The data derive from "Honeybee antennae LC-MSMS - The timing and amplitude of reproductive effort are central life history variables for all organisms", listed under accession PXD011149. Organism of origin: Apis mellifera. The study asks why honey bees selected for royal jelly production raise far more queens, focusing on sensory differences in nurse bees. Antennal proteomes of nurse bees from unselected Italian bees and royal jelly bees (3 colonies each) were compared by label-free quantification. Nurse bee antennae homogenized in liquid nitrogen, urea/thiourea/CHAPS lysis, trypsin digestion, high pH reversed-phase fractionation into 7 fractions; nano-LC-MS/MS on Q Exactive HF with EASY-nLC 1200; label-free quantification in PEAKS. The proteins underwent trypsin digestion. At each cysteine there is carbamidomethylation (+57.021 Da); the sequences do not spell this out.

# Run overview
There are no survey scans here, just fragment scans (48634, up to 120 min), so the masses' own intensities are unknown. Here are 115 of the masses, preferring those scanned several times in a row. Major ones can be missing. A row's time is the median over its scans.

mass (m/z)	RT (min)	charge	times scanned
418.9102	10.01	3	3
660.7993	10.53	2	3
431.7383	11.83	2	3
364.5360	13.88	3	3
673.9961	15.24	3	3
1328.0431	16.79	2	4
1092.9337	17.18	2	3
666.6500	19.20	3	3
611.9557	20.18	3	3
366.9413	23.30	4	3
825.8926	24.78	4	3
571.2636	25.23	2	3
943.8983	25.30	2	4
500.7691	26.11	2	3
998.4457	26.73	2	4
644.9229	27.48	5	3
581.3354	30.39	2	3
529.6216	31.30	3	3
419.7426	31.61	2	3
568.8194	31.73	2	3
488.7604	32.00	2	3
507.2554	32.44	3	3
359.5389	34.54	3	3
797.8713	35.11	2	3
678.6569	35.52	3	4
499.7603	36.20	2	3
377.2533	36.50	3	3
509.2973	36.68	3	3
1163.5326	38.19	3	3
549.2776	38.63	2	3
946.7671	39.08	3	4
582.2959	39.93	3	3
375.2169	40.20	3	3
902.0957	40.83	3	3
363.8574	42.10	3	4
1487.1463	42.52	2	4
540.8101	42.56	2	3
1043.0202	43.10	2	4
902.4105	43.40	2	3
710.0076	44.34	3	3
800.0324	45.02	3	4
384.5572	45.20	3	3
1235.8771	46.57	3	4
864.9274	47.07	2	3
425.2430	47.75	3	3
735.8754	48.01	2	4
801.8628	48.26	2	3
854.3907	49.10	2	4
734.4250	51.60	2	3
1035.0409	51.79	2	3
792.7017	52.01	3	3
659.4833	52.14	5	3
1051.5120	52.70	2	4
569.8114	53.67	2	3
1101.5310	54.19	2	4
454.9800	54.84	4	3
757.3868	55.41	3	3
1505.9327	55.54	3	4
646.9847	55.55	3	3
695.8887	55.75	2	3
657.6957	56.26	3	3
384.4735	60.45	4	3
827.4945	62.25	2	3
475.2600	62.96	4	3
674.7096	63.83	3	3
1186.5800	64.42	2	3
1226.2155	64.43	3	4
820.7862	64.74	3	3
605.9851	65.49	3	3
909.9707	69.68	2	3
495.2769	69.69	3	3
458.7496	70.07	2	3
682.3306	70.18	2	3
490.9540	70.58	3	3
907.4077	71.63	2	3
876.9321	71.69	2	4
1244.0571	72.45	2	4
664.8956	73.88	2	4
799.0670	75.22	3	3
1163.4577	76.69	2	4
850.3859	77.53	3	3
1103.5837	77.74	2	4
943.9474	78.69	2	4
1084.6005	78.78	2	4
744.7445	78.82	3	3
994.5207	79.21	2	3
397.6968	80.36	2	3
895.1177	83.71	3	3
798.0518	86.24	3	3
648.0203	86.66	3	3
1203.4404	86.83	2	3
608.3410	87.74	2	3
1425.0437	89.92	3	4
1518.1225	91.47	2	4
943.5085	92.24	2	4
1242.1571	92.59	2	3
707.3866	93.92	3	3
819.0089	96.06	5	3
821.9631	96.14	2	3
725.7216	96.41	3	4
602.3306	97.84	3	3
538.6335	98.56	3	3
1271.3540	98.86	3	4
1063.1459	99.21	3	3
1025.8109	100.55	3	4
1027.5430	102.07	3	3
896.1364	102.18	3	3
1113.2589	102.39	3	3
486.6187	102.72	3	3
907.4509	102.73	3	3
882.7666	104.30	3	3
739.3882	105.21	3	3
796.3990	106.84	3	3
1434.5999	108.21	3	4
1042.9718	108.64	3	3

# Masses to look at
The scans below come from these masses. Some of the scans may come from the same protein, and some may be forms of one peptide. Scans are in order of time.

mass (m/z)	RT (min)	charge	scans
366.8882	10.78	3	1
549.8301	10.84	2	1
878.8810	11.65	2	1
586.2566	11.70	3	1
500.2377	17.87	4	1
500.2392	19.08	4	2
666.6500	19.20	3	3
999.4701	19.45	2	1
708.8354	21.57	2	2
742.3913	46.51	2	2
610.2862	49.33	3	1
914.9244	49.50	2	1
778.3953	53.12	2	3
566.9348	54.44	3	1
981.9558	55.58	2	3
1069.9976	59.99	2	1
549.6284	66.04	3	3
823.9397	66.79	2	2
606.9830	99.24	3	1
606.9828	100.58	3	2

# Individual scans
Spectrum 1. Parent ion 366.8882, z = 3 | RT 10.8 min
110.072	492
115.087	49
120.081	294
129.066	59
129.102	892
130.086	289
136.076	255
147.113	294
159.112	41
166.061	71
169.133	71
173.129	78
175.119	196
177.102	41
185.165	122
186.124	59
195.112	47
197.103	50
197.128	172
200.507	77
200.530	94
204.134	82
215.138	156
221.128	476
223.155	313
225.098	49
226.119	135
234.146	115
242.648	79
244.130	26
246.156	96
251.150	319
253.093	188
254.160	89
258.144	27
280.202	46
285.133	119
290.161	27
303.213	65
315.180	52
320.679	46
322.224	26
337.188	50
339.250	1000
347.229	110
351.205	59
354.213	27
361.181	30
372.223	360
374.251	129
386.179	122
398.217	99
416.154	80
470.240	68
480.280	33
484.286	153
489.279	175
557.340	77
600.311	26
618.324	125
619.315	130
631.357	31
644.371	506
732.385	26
Peak assignments: 147.113 = y(1) | 372.223 = y(3) | 557.340 = y(5) | 644.371 = y(6) | 129.102 = y(1)-H2O | 130.086 = y(1)-NH3 | 258.144 = y(2)-NH3 | 354.213 = y(3)-H2O | 215.138 = a(2)
Top hit: ELLVSGKPQK
Est. probability: 90%
Also possible: none in contention

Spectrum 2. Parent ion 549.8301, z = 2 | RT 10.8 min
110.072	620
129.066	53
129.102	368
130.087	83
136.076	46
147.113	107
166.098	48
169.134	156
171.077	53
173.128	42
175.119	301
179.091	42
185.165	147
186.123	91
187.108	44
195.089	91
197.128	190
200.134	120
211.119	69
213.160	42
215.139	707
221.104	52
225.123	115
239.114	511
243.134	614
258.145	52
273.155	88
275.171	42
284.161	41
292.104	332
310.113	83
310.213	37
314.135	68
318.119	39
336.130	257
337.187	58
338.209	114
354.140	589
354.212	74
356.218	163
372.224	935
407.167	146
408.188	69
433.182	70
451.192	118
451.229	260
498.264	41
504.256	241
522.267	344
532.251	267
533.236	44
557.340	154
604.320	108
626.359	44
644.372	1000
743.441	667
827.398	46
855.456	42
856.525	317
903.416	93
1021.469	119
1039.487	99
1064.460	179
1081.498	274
Same neutral mass as scan 1, at another charge and at about the same time. The peaks in common include scan 1's y(1), y(3), y(5) and y(6).
Peak assignments: 147.113 = y(1) | 275.171 = y(2) | 372.224 = y(3) | 557.340 = y(5) | 644.372 = y(6) | 743.441 = y(7) | 856.525 = y(8) | 243.134 = b(2) | 356.218 = b(3) | 129.102 = y(1)-H2O | 130.087 = y(1)-NH3 | 258.145 = y(2)-NH3 | 354.212 = y(3)-H2O | 626.359 = y(6)-H2O | 225.123 = b(2)-H2O | 338.209 = b(3)-H2O | 215.139 = a(2) | 185.165 = int LV-CO | 186.123 = int GK | 187.108 = int VS | 213.160 = int LV | 273.155 = int SGK
Top hit: ELLVSGKPQK
Est. probability: 99%
Also possible: none in contention

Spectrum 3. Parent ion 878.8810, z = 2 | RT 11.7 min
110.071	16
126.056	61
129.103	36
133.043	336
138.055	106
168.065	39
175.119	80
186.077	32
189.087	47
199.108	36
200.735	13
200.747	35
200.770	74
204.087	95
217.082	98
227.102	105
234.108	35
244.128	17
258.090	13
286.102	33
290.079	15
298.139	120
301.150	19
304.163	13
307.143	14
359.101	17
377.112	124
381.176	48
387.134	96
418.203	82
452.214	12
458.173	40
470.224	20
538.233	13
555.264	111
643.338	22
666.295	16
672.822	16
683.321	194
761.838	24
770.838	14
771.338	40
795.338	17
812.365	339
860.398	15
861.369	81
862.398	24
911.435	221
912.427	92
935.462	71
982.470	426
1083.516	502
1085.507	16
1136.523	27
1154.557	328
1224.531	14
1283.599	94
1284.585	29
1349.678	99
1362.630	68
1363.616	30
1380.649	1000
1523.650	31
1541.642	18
Peak assignments: 175.119 = y(1) | 304.163 = y(2) | 418.203 = y(3) | 555.264 = y(4) | 683.321 = y(5) | 812.365 = y(6) | 911.435 = y(7) | 982.470 = y(8) | 1083.516 = y(9) | 1154.557 = y(10) | 1283.599 = y(11) | 1380.649 = y(12) | 770.838 = y(13)^2+ | 217.082 = b(2) | 377.112 = b(3) | 538.233 = y(4)-NH3 | 666.295 = y(5)-NH3 | 795.338 = y(6)-NH3 | 1362.630 = y(12)-H2O | 1363.616 = y(12)-NH3 | 1523.650 = y(13)-NH3 | 761.838 = y(13)-H2O^2+ | 359.101 = b(3)-H2O | 189.087 = a(2) | 199.108 = int PE-CO | 227.102 = int PE | 244.128 = int ATA | 258.090 = int CP | 290.079 = int EC | 298.139 = int PEA | 387.134 = int ECP | 458.173 = int CPEA | 470.224 = int PEATA | 110.071 = H immonium | 133.043 = C(cam) immonium
Top hit: SECPEATAVEQHNER
Est. probability: 99%
Also possible: none in contention

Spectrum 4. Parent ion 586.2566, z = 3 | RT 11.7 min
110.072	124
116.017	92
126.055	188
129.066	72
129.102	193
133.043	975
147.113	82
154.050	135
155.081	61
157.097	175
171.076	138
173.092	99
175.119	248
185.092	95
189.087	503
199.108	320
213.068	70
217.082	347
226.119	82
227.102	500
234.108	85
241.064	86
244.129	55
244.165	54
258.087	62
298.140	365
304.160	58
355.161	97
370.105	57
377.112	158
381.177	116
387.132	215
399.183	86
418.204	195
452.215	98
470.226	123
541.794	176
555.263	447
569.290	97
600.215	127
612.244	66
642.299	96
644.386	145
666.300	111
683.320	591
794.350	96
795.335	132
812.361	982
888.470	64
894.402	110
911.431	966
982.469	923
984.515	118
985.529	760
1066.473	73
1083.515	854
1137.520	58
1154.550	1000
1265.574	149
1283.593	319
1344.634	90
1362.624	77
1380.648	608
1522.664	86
Same neutral mass as scan 3, at another charge and at about the same time. Shared peaks include scan 3's y(5), y(6), y(7), y(8), y(9), y(10), y(11) and y(12).
Peak assignments: 175.119 = y(1) | 304.160 = y(2) | 418.204 = y(3) | 555.263 = y(4) | 683.320 = y(5) | 812.361 = y(6) | 911.431 = y(7) | 982.469 = y(8) | 1083.515 = y(9) | 1154.550 = y(10) | 1283.593 = y(11) | 642.299 = y(11)^2+ | 1380.648 = y(12) | 217.082 = b(2) | 377.112 = b(3) | 666.300 = y(5)-NH3 | 794.350 = y(6)-H2O | 795.335 = y(6)-NH3 | 894.402 = y(7)-NH3 | 1137.520 = y(10)-NH3 | 1265.574 = y(11)-H2O | 1362.624 = y(12)-H2O | 1522.664 = y(13)-H2O | 189.087 = a(2) | 155.081 = int AT-H2O | 173.092 = int AT | 199.108 = int PE-CO | 226.119 = int ATA-H2O | 227.102 = int PE | 244.129 = int ATA | 298.140 = int PEA | 387.132 = int ECP | 470.226 = int PEATA | 569.290 = int PEATAV | 110.072 = H immonium | 133.043 = C(cam) immonium
Top hit: SECPEATAVEQHNER
Est. probability: 99%
Also possible: none in contention

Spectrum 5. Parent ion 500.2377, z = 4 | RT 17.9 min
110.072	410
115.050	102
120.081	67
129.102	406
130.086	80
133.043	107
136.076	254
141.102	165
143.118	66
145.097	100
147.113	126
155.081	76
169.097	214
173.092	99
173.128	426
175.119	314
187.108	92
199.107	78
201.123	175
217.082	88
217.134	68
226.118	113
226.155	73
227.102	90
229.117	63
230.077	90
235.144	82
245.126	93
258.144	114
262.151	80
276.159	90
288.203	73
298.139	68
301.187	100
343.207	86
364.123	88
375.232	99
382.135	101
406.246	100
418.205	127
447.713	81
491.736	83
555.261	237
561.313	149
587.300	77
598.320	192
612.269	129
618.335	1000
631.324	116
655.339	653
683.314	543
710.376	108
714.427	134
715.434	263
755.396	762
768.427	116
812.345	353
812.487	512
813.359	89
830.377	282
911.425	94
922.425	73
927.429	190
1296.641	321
Relative to scan 4, the neutral mass is about 241.17 Da heavier. Shared peaks include scan 4's y(1), y(3), y(4), y(5) and y(7).
Peak assignments: 175.119 = y(1) | 418.205 = y(3) | 555.261 = y(4) | 683.314 = y(5) | 911.425 = y(7) | 491.736 = y(8)^2+ | 447.713 = y(7)-NH3^2+ | 110.072 = H immonium | 133.043 = C(cam) immonium
Top hit: LKSECPEATAVEQHNER
Est. probability: 90%
Also possible: none in contention

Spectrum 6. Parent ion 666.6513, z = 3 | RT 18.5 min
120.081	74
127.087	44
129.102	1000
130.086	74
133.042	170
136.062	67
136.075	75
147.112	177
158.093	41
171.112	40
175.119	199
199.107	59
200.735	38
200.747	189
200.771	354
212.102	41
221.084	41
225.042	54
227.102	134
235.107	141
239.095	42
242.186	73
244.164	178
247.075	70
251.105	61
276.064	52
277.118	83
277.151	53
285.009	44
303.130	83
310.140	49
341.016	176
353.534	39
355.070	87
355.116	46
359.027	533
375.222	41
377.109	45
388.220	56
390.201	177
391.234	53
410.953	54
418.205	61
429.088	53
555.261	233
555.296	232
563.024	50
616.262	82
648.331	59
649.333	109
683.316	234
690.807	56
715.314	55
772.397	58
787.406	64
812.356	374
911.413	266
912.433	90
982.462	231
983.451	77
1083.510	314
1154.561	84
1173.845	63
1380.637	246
The same neutral mass as scan 5, at another charge. The peaks in common include scan 5's y(1), y(3), y(4), y(5) and y(7).
Peak assignments: 175.119 = y(1) | 418.205 = y(3) | 555.261 = y(4) | 683.316 = y(5) | 812.356 = y(6) | 911.413 = y(7) | 982.462 = y(8) | 1083.510 = y(9) | 1154.561 = y(10) | 1380.637 = y(12) | 242.186 = b(2) | 158.093 = y(1)-NH3 | 377.109 = int SEC | 133.042 = C(cam) immonium
Top hit: LKSECPEATAVEQHNER
Est. probability: 99%
Also possible: none in contention

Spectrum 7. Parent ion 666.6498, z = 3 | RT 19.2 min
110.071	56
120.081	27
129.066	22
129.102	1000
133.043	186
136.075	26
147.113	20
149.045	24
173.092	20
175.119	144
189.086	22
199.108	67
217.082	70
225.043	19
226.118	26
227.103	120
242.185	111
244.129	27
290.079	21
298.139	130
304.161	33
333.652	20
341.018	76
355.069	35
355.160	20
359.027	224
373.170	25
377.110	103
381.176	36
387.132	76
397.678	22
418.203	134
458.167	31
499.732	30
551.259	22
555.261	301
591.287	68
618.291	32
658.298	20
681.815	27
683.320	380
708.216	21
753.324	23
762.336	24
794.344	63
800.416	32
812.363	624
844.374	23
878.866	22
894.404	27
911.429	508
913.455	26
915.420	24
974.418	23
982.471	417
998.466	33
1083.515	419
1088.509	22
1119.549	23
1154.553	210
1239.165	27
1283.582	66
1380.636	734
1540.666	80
The same precursor as scan 6. Recurring here: that scan's y(4), y(5), y(6), y(7), y(8), y(9), y(10) and y(12).
Peak assignments: 175.119 = y(1) | 304.161 = y(2) | 418.203 = y(3) | 555.261 = y(4) | 683.320 = y(5) | 812.363 = y(6) | 911.429 = y(7) | 982.471 = y(8) | 1083.515 = y(9) | 1154.553 = y(10) | 1283.582 = y(11) | 1380.636 = y(12) | 1540.666 = y(13) | 878.866 = y(15)^2+ | 242.185 = b(2) | 618.291 = b(5) | 844.374 = b(7) | 915.420 = b(8) | 333.652 = y(5)-NH3^2+ | 794.344 = y(6)-H2O | 397.678 = y(6)-H2O^2+ | 894.404 = y(7)-NH3 | 681.815 = y(12)-H2O^2+ | 762.336 = y(13)-NH3^2+ | 998.466 = b(9)-H2O | 499.732 = b(9)-H2O^2+ | 173.092 = int AT | 189.086 = int SE-CO | 199.108 = int PE-CO | 217.082 = int SE | 226.118 = int ATA-H2O | 227.103 = int PE | 244.129 = int ATA | 290.079 = int EC | 298.139 = int PEA | 373.170 = int EATA | 377.110 = int SEC | 387.132 = int ECP | 458.167 = int CPEA | 110.071 = H immonium | 133.043 = C(cam) immonium
Top hit: LKSECPEATAVEQHNER
Est. probability: 98%
Also possible: none in contention

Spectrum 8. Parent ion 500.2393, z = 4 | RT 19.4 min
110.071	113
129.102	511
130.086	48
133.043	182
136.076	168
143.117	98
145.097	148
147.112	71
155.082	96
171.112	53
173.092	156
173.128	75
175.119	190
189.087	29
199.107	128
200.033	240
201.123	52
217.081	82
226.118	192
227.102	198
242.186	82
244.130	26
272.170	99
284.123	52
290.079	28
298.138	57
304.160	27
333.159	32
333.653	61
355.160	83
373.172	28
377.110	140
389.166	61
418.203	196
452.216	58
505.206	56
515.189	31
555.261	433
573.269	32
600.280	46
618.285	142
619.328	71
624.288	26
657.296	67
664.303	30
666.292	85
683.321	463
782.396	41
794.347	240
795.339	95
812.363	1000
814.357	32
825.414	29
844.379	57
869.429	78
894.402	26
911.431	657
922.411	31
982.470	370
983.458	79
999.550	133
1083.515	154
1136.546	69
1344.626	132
The same neutral mass as scan 7, in a different charge state and at about the same time. The peaks in common include that scan's y(2), y(3), y(4), y(5), y(6), y(7), y(8) and y(9).
Peak assignments: 175.119 = y(1) | 304.160 = y(2) | 418.203 = y(3) | 555.261 = y(4) | 683.321 = y(5) | 812.363 = y(6) | 911.431 = y(7) | 982.470 = y(8) | 1083.515 = y(9) | 242.186 = b(2) | 618.285 = b(5) | 844.379 = b(7) | 666.292 = y(5)-NH3 | 333.159 = y(5)-H2O^2+ | 333.653 = y(5)-NH3^2+ | 794.347 = y(6)-H2O | 795.339 = y(6)-NH3 | 894.402 = y(7)-NH3 | 1136.546 = y(10)-H2O | 600.280 = b(5)-H2O | 143.117 = int AV-CO | 145.097 = int AT-CO | 155.082 = int AT-H2O | 171.112 = int AV | 173.092 = int AT | 189.087 = int SE-CO | 199.107 = int PE-CO | 217.081 = int SE | 226.118 = int ATA-H2O | 227.102 = int PE | 244.130 = int ATA | 290.079 = int EC | 298.138 = int PEA | 373.172 = int EATA | 377.110 = int SEC | 505.206 = int KSEC | 110.071 = H immonium | 133.043 = C(cam) immonium
Top hit: LKSECPEATAVEQHNER
Est. probability: 98%
Also possible: none in contention

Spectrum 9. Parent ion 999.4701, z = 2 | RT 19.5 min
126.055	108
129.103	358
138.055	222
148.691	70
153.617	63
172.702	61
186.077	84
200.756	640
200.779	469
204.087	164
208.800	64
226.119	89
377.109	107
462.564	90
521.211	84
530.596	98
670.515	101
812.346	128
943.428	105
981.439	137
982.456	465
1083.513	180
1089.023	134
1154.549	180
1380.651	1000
The same neutral mass as scan 7, in a different charge state and at about the same time. The peaks in common include that scan's y(8), y(9), y(10) and y(12).
Peak assignments: 982.456 = y(8) | 1083.513 = y(9) | 1154.549 = y(10) | 1380.651 = y(12)
Top hit: LKSECPEATAVEQHNER
Est. probability: 85%
Also possible: none in contention

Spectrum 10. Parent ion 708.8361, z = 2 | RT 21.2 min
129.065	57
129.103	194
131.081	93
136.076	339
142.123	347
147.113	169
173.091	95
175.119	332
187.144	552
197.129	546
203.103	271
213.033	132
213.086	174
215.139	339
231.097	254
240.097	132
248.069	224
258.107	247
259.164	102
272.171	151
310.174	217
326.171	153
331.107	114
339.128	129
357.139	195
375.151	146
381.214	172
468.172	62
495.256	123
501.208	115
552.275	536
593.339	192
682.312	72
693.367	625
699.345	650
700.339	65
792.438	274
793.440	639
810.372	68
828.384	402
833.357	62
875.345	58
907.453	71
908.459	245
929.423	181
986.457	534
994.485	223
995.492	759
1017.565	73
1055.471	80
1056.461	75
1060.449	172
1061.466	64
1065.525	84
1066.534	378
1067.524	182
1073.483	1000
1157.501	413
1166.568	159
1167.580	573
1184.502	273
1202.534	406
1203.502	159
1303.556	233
Peak assignments: 147.113 = y(1) | 310.174 = y(2) | 381.214 = y(3) | 495.256 = y(4) | 552.275 = y(5) | 699.345 = y(6) | 828.384 = y(7) | 929.423 = y(8) | 986.457 = y(9) | 1073.483 = y(10) | 1202.534 = y(11) | 1303.556 = y(12) | 215.139 = b(2) | 129.103 = y(1)-H2O | 682.312 = y(6)-NH3 | 810.372 = y(7)-H2O | 1055.471 = y(10)-H2O | 1056.461 = y(10)-NH3 | 1184.502 = y(11)-H2O | 197.129 = b(2)-H2O | 326.171 = b(3)-H2O | 187.144 = a(2) | 203.103 = int TE-CO | 213.086 = int TE-H2O | 231.097 = int TE | 375.151 = int TESG | 136.076 = Y immonium
Top hit: ITESGTEFGNAYK
Est. probability: 99%
Also possible: none in contention

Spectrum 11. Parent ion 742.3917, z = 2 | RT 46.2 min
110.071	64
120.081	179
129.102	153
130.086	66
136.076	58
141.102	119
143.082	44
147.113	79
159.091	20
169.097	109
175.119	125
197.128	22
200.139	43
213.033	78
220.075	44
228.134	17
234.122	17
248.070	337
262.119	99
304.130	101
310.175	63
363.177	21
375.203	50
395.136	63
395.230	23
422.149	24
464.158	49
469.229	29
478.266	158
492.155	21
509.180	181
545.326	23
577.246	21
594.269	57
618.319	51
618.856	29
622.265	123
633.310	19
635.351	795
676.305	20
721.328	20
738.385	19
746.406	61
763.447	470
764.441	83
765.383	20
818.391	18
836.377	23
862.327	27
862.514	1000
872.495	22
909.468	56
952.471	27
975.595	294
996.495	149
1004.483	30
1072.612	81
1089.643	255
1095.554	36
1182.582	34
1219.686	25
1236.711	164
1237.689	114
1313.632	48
Peak assignments: 175.119 = y(1) | 635.351 = y(5) | 763.447 = y(6) | 862.514 = y(7) | 975.595 = y(8) | 1089.643 = y(9) | 545.326 = y(9)^2+ | 1236.711 = y(10) | 618.856 = y(10)^2+ | 248.070 = b(2) | 395.136 = b(3) | 509.180 = b(4) | 622.265 = b(5) | 721.328 = b(6) | 618.319 = y(5)-NH3 | 1072.612 = y(9)-NH3 | 1219.686 = y(10)-NH3 | 492.155 = b(4)-NH3 | 220.075 = a(2) | 594.269 = a(5) | 200.139 = int NI-CO | 228.134 = int NI | 234.122 = int FN-CO | 262.119 = int FN | 375.203 = int FNI | 422.149 = int CFN | 120.081 = F immonium | 136.076 = Y immonium
Top hit: SCFNIVKPSLYR
Est. probability: 99%
Also possible: none in contention

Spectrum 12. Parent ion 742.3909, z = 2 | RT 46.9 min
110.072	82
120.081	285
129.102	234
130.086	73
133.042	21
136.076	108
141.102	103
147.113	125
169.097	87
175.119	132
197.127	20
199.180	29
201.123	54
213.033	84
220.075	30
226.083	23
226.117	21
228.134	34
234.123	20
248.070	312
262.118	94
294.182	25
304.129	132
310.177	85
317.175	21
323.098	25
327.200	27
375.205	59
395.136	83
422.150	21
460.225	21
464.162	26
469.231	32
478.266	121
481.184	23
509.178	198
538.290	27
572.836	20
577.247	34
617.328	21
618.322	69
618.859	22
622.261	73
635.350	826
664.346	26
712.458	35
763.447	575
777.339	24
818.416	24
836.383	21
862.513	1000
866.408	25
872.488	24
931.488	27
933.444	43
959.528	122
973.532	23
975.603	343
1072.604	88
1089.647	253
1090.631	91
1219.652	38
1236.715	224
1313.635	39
Same precursor as scan 11. Shared peaks include scan 11's y(1), y(5), y(6), y(7), y(8), y(9), y(10) and y(10)^2+.
Peak assignments: 175.119 = y(1) | 538.290 = y(4) | 635.350 = y(5) | 763.447 = y(6) | 862.513 = y(7) | 975.603 = y(8) | 1089.647 = y(9) | 1236.715 = y(10) | 618.859 = y(10)^2+ | 248.070 = b(2) | 395.136 = b(3) | 509.178 = b(4) | 622.261 = b(5) | 618.322 = y(5)-NH3 | 1072.604 = y(9)-NH3 | 220.075 = a(2) | 481.184 = a(4) | 201.123 = int SL | 228.134 = int NI | 234.123 = int FN-CO | 262.118 = int FN | 327.200 = int NIV | 375.205 = int FNI | 422.150 = int CFN | 120.081 = F immonium | 133.042 = C(cam) immonium | 136.076 = Y immonium
Top hit: SCFNIVKPSLYR
Est. probability: 99%
Also possible: none in contention

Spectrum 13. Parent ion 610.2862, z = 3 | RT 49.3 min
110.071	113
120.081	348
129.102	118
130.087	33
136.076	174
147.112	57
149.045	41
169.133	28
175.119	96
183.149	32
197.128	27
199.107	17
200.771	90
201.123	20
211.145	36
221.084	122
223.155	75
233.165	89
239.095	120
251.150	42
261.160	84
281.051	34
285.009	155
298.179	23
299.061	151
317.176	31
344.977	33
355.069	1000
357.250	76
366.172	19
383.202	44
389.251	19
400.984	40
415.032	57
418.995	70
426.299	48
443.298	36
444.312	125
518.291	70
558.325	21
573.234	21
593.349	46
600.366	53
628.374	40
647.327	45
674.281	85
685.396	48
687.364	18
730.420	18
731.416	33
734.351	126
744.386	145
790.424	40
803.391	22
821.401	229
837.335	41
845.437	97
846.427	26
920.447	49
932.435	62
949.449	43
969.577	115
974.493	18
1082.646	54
Peak assignments: 147.112 = y(1) | 357.250 = y(3) | 558.325 = y(5) | 687.364 = y(6) | 744.386 = y(7) | 845.437 = y(8) | 199.107 = b(2) | 298.179 = b(3) | 674.281 = b(6) | 837.335 = b(7) | 129.102 = y(1)-H2O | 130.087 = y(1)-NH3 | 974.493 = y(9)-H2O | 573.234 = int PVCTD | 120.081 = F immonium | 136.076 = Y immonium
Top hit: TPVCTDYFTGENSPLK
Est. probability: 99%
Also possible: none in contention

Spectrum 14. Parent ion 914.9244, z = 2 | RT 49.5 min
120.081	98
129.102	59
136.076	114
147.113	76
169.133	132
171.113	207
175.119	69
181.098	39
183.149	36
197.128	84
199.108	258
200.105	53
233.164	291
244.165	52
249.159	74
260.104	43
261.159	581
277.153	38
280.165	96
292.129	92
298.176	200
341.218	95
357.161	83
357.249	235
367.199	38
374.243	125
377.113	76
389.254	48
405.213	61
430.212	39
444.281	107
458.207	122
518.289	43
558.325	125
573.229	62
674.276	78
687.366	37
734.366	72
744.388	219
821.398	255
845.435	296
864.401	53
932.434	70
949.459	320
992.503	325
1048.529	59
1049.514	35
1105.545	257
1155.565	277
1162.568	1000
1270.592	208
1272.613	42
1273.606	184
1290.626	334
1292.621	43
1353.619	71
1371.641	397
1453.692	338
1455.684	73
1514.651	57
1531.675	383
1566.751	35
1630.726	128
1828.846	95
The same neutral mass as scan 13, in a different charge state and at about the same time. Shared peaks include scan 13's b(3), b(6), y(1), y(3), y(5), y(6), y(7) and y(8).
Peak assignments: 147.113 = y(1) | 357.249 = y(3) | 444.281 = y(4) | 558.325 = y(5) | 687.366 = y(6) | 744.388 = y(7) | 845.435 = y(8) | 992.503 = y(9) | 1155.565 = y(10) | 1270.592 = y(11) | 1371.641 = y(12) | 1531.675 = y(13) | 1630.726 = y(14) | 864.401 = y(15)^2+ | 199.108 = b(2) | 298.176 = b(3) | 458.207 = b(4) | 674.276 = b(6) | 129.102 = y(1)-H2O | 1353.619 = y(12)-H2O | 1514.651 = y(13)-NH3 | 181.098 = b(2)-H2O | 280.165 = b(3)-H2O | 171.113 = a(2) | 430.212 = a(4) | 1828.846 = p | 169.133 = int PV-CO | 197.128 = int PV | 260.104 = int VC | 357.161 = int PVC | 377.113 = int CTD | 573.229 = int PVCTD | 120.081 = F immonium | 136.076 = Y immonium
Top hit: TPVCTDYFTGENSPLK
Est. probability: 99%
Also possible: none in contention

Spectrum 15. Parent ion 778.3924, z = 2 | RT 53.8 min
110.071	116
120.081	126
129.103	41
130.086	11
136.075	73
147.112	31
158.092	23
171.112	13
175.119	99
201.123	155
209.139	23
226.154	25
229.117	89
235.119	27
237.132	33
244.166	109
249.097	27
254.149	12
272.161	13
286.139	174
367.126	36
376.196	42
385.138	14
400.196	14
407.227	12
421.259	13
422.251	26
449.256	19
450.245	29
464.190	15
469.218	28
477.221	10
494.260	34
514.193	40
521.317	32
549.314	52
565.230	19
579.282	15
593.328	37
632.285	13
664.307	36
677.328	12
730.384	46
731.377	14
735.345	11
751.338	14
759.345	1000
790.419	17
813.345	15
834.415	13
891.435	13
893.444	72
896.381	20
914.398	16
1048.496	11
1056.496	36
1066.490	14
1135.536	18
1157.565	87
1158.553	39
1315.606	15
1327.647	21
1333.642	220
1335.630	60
Peak assignments: 147.112 = y(1) | 244.166 = y(2) | 407.227 = y(3) | 494.260 = y(4) | 593.328 = y(5) | 730.384 = y(6) | 893.444 = y(7) | 1056.496 = y(8) | 1157.565 = y(9) | 579.282 = y(9)^2+ | 1327.647 = y(11) | 229.117 = b(2) | 286.139 = b(3) | 129.103 = y(1)-H2O | 130.086 = y(1)-NH3 | 226.154 = y(2)-H2O | 201.123 = a(2) | 254.149 = int GLT-H2O | 272.161 = int GLT | 400.196 = int YHV | 464.190 = int YYH | 110.071 = H immonium | 136.075 = Y immonium
Top hit: DLGLTYYHVSYPK
Est. probability: 99%
Also possible: none in contention

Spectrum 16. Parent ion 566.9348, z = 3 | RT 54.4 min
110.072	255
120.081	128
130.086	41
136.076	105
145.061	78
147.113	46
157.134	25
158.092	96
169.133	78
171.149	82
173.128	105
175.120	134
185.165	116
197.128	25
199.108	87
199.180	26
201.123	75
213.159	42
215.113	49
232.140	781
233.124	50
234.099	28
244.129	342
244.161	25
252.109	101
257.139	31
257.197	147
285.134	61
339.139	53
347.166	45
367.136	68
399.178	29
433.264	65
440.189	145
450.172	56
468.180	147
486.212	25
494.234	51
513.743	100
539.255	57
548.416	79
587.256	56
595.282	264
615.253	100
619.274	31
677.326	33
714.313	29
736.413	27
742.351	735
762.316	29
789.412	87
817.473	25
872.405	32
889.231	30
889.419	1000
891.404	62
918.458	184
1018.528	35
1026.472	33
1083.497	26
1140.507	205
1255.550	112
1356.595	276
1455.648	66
Peak assignments: 175.120 = y(1) | 232.140 = y(2) | 347.166 = y(3) | 494.234 = y(4) | 595.282 = y(5) | 742.351 = y(6) | 889.419 = y(7) | 1026.472 = y(8) | 513.743 = y(8)^2+ | 1083.497 = y(9) | 1255.550 = y(11) | 1356.595 = y(12) | 1455.648 = y(13) | 145.061 = b(2) | 244.129 = b(3) | 158.092 = y(1)-NH3 | 215.113 = y(2)-NH3 | 619.274 = y(11)-H2O^2+ | 173.128 = int VT-CO | 201.123 = int VT | 252.109 = int GGH | 257.139 = int HF-CO | 285.134 = int HF | 367.136 = int DGGH | 399.178 = int GGHF | 110.072 = H immonium | 120.081 = F immonium
Top hit: SGVVTDGGHFFTFDGR
Est. probability: 99%
Also possible: none in contention

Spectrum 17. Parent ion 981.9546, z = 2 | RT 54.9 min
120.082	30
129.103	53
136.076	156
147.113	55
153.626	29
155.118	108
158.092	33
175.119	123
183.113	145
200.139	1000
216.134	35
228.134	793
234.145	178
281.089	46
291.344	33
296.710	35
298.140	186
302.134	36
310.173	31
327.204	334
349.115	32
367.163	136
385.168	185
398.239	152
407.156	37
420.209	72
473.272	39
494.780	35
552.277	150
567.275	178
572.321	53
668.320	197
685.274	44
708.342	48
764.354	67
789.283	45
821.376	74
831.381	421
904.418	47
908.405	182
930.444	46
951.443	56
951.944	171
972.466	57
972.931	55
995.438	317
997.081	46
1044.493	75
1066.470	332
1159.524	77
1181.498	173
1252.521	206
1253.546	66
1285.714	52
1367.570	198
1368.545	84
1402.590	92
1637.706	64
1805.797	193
Peak assignments: 147.113 = y(1) | 234.145 = y(2) | 420.209 = y(4) | 567.275 = y(5) | 668.320 = y(6) | 831.381 = y(7) | 930.444 = y(8) | 1044.493 = y(9) | 1159.524 = y(10) | 1402.590 = y(12) | 228.134 = b(2) | 327.204 = b(3) | 398.239 = b(4) | 129.103 = y(1)-H2O | 216.134 = y(2)-H2O | 310.173 = b(3)-NH3 | 200.139 = a(2) | 407.156 = int YDQ | 120.082 = F immonium | 136.076 = Y immonium
Top hit: NIVAYDQDNVYTFADSK
Est. probability: 99%
Also possible: none in contention

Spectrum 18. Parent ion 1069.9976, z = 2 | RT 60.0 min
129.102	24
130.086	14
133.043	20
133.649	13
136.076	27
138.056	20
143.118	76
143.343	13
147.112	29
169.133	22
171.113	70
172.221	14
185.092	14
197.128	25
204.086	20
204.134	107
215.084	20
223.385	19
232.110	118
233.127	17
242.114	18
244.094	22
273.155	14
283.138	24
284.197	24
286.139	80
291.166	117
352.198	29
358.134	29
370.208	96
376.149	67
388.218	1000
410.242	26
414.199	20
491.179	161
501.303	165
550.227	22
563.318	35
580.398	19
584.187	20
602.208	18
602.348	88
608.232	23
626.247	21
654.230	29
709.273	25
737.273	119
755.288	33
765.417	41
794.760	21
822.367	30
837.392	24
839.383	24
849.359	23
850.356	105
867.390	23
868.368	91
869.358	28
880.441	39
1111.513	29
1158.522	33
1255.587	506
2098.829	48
Peak assignments: 147.112 = y(1) | 204.134 = y(2) | 291.166 = y(3) | 388.218 = y(4) | 501.303 = y(5) | 602.348 = y(6) | 765.417 = y(7) | 880.441 = y(8) | 1158.522 = y(10) | 1255.587 = y(11) | 171.113 = b(2) | 284.197 = b(3) | 129.102 = y(1)-H2O | 130.086 = y(1)-NH3 | 273.155 = y(3)-H2O | 370.208 = y(4)-H2O | 867.390 = b(9)-NH3 | 143.118 = a(2) | 185.092 = int PS | 242.114 = int PSG | 244.094 = int NE | 286.139 = int LGD | 358.134 = int NNE | 376.149 = int PYD | 491.179 = int PYDD | 755.288 = int PYDDYT | 136.076 = Y immonium
Top hit: GILGDANNEPYDDYTLPSGK
Est. probability: 99%
Also possible: none in contention

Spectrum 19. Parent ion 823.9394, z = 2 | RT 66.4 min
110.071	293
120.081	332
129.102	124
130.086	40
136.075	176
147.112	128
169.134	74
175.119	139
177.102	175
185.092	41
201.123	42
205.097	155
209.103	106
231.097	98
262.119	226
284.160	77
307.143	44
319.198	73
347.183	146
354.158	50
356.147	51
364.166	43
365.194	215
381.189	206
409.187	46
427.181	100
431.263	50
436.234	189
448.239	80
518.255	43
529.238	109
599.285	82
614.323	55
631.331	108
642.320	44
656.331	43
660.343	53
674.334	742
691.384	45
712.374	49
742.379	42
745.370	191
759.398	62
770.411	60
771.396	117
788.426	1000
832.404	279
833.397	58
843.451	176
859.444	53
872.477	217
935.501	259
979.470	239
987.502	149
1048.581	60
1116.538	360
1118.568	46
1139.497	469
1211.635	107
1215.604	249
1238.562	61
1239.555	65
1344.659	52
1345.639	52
Peak assignments: 147.112 = y(1) | 431.263 = y(4) | 691.384 = y(6) | 788.426 = y(7) | 935.501 = y(8) | 1048.581 = y(9) | 1211.635 = y(10) | 365.194 = b(3) | 436.234 = b(4) | 599.285 = b(5) | 712.374 = b(6) | 859.444 = b(7) | 129.102 = y(1)-H2O | 130.086 = y(1)-NH3 | 771.396 = y(7)-NH3 | 347.183 = b(3)-H2O | 742.379 = b(13)-NH3^2+ | 529.238 = int PPYGN | 642.320 = int PPYGNI | 110.071 = H immonium | 120.081 = F immonium | 136.075 = Y immonium
Top hit: NLHAYLFPPYGNIK
Est. probability: 99%
Also possible: none in contention
Probably mixed in: GFGFVCFSAPEEATK (2+, m/z 823.88): 205.097 = b(2) | 262.119 = b(3) | 319.198 = y(3) | 409.187 = b(4) | 448.239 = y(4) | 674.334 = y(6) | 745.370 = y(7) | 832.404 = y(8) | 979.470 = y(9) | 1139.497 = y(10) | 1238.562 = y(11)

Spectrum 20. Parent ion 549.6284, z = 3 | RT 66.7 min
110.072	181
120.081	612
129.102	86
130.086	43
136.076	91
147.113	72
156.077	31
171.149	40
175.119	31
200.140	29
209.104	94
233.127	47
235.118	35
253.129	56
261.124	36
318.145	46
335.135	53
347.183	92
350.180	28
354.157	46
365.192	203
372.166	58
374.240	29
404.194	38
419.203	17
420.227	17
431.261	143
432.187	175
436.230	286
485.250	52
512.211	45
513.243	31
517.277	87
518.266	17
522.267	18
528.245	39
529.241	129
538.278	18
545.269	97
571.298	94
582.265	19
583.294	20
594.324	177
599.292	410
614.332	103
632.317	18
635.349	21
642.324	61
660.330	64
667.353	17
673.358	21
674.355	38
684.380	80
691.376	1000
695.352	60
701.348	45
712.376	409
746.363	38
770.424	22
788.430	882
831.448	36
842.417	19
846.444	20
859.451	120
The same neutral mass as scan 19, in a different charge state and at about the same time. The peaks in common include scan 19's b(4), b(5), b(6), b(7), y(1), y(4), y(6) and y(7).
Peak assignments: 147.113 = y(1) | 374.240 = y(3) | 431.261 = y(4) | 594.324 = y(5) | 691.376 = y(6) | 788.430 = y(7) | 365.192 = b(3) | 436.230 = b(4) | 599.292 = b(5) | 712.376 = b(6) | 859.451 = b(7) | 129.102 = y(1)-H2O | 130.086 = y(1)-NH3 | 674.355 = y(6)-NH3 | 347.183 = b(3)-H2O | 419.203 = b(4)-NH3 | 582.265 = b(5)-NH3 | 695.352 = b(6)-NH3 | 842.417 = b(7)-NH3 | 200.140 = a(2) | 571.298 = a(5) | 684.380 = a(6) | 831.448 = a(7) | 209.104 = int HA | 233.127 = int PY-CO | 261.124 = int PY | 318.145 = int PYG | 335.135 = int YGN | 372.166 = int HAY | 432.187 = int PYGN | 485.250 = int LHAY | 529.241 = int PPYGN | 545.269 = int PYGNI | 642.324 = int PPYGNI | 110.072 = H immonium | 120.081 = F immonium | 136.076 = Y immonium
Top hit: NLHAYLFPPYGNIK
Est. probability: 99%
Also possible: none in contention

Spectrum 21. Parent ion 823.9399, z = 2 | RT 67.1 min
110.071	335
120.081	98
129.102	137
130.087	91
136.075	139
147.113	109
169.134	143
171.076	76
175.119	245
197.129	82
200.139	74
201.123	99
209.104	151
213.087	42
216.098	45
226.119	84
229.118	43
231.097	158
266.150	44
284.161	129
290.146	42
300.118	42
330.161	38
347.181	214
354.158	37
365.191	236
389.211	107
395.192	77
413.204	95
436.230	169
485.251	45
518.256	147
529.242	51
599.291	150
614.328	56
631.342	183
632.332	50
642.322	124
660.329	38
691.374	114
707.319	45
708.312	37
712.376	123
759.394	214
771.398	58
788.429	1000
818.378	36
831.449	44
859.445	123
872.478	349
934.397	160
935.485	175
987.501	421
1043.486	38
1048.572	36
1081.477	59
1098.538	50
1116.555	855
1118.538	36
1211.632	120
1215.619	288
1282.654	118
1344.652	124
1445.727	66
Same precursor as scan 19. Recurring here: that scan's b(6), b(7), y(1), y(6), y(7), y(8), y(9) and y(10).
Peak assignments: 147.113 = y(1) | 691.374 = y(6) | 788.429 = y(7) | 935.485 = y(8) | 1048.572 = y(9) | 1211.632 = y(10) | 365.191 = b(3) | 436.230 = b(4) | 599.291 = b(5) | 712.376 = b(6) | 859.445 = b(7) | 129.102 = y(1)-H2O | 130.087 = y(1)-NH3 | 771.398 = y(7)-NH3 | 347.181 = b(3)-H2O | 200.139 = a(2) | 831.449 = a(7) | 485.251 = int LHAY | 529.242 = int PPYGN | 642.322 = int PPYGNI | 110.071 = H immonium | 120.081 = F immonium | 136.075 = Y immonium
Top hit: NLHAYLFPPYGNIK
Est. probability: 99%
Also possible: none in contention
Probably mixed in: LSTEVEDLQIEVDR (2+, m/z 823.42): 175.119 = y(1) | 201.123 = b(2) | 290.146 = y(2) | 389.211 = y(3) | 518.256 = y(4) | 631.342 = y(5) | 759.394 = y(6) | 872.478 = y(7) | 987.501 = y(8) | 1116.555 = y(9) | 1215.619 = y(10) | 1344.652 = y(11)

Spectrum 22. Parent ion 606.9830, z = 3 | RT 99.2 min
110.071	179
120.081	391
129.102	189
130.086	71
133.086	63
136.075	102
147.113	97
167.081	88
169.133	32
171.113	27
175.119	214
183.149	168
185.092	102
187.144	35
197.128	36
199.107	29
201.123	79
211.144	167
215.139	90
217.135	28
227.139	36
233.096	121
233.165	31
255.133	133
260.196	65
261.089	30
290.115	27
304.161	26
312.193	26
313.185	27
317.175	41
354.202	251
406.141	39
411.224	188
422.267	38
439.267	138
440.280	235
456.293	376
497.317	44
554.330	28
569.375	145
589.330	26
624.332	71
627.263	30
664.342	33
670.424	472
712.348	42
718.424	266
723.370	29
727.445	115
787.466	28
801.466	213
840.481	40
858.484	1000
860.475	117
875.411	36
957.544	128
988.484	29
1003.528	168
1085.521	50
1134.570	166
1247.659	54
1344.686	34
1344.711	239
Peak assignments: 147.113 = y(1) | 260.196 = y(2) | 787.466 = y(6) | 1003.528 = y(8) | 1134.570 = y(9) | 1247.659 = y(10) | 624.332 = y(10)^2+ | 1344.711 = y(11) | 261.089 = b(2) | 129.102 = y(1)-H2O | 130.086 = y(1)-NH3 | 664.342 = y(11)-NH3^2+ | 233.096 = a(2)
Top hit: EMITPLMSELREELK
Est. probability: 90%
Also possible: none in contention

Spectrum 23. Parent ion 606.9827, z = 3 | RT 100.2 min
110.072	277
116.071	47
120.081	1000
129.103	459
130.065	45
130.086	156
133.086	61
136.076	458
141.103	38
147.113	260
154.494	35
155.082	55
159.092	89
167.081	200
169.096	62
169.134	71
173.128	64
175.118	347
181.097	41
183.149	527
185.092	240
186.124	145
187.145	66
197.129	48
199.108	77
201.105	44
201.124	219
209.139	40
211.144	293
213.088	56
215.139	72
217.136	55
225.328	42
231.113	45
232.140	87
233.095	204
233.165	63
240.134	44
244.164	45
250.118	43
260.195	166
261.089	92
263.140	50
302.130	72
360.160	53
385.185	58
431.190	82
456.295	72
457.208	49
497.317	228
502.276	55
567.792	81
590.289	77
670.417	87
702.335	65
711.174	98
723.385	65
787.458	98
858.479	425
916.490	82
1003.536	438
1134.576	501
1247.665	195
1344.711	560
Same precursor as scan 22. Recurring here: scan 22's b(2), y(1), y(2), y(6), y(8), y(9), y(10) and y(11).
Peak assignments: 147.113 = y(1) | 260.195 = y(2) | 787.458 = y(6) | 1003.536 = y(8) | 502.276 = y(8)^2+ | 1134.576 = y(9) | 567.792 = y(9)^2+ | 1247.665 = y(10) | 1344.711 = y(11) | 723.385 = y(12)^2+ | 261.089 = b(2) | 129.103 = y(1)-H2O | 130.086 = y(1)-NH3 | 457.208 = b(4)-H2O | 233.095 = a(2)
Top hit: EMITPLMSELREELK
Est. probability: 99%
Also possible: none in contention

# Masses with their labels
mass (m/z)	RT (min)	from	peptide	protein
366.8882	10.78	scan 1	ELLVSGKPQK	Apolipophorins (A0A7M7SQ18)
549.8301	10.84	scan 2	ELLVSGKPQK	Apolipophorins (A0A7M7SQ18)
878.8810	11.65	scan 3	SECPEATAVEQHNER	Apolipophorins (A0A7M7SQ18)
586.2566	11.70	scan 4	SECPEATAVEQHNER	Apolipophorins (A0A7M7SQ18)
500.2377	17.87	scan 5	LKSECPEATAVEQHNER	Apolipophorins (A0A7M7SQ18)
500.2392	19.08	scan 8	LKSECPEATAVEQHNER	Apolipophorins (A0A7M7SQ18)
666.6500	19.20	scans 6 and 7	LKSECPEATAVEQHNER	Apolipophorins (A0A7M7SQ18)
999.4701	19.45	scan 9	LKSECPEATAVEQHNER	Apolipophorins (A0A7M7SQ18)
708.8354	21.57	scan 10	ITESGTEFGNAYK	Apolipophorins (A0A7M7SQ18)
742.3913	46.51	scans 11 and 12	SCFNIVKPSLYR	Apolipophorins (A0A7M7SQ18)
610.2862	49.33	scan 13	TPVCTDYFTGENSPLK	Apolipophorins (A0A7M7SQ18)
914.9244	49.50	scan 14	TPVCTDYFTGENSPLK	Apolipophorins (A0A7M7SQ18)
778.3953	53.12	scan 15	DLGLTYYHVSYPK	Apolipophorins (A0A7M7SQ18)
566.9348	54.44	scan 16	SGVVTDGGHFFTFDGR	Apolipophorins (A0A7M7SQ18)
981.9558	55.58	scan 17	NIVAYDQDNVYTFADSK	Apolipophorins (A0A7M7SQ18)
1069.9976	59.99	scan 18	GILGDANNEPYDDYTLPSGK	Apolipophorins (A0A7M7SQ18)
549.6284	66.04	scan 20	NLHAYLFPPYGNIK	Apolipophorins (A0A7M7SQ18)
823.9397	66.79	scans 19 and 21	NLHAYLFPPYGNIK	Apolipophorins (A0A7M7SQ18)
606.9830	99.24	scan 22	EMITPLMSELREELK	Apolipophorins (A0A7M7SQ18)
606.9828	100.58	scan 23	EMITPLMSELREELK	Apolipophorins (A0A7M7SQ18)

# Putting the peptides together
- Scans 1, 2, 3, 4, 5, 6, 7, 8, 9, 10, 11, 12, 13, 14, 15, 16, 17, 18, 19, 20, 21, 22 and 23: 12 peptides of Apolipophorins (LOC408961, A0A7M7SQ18). These scans cover residues 2811-2826, 2893-2906, 2937-3014, 3097-3111 and 3240-3279 of its 3382 residues.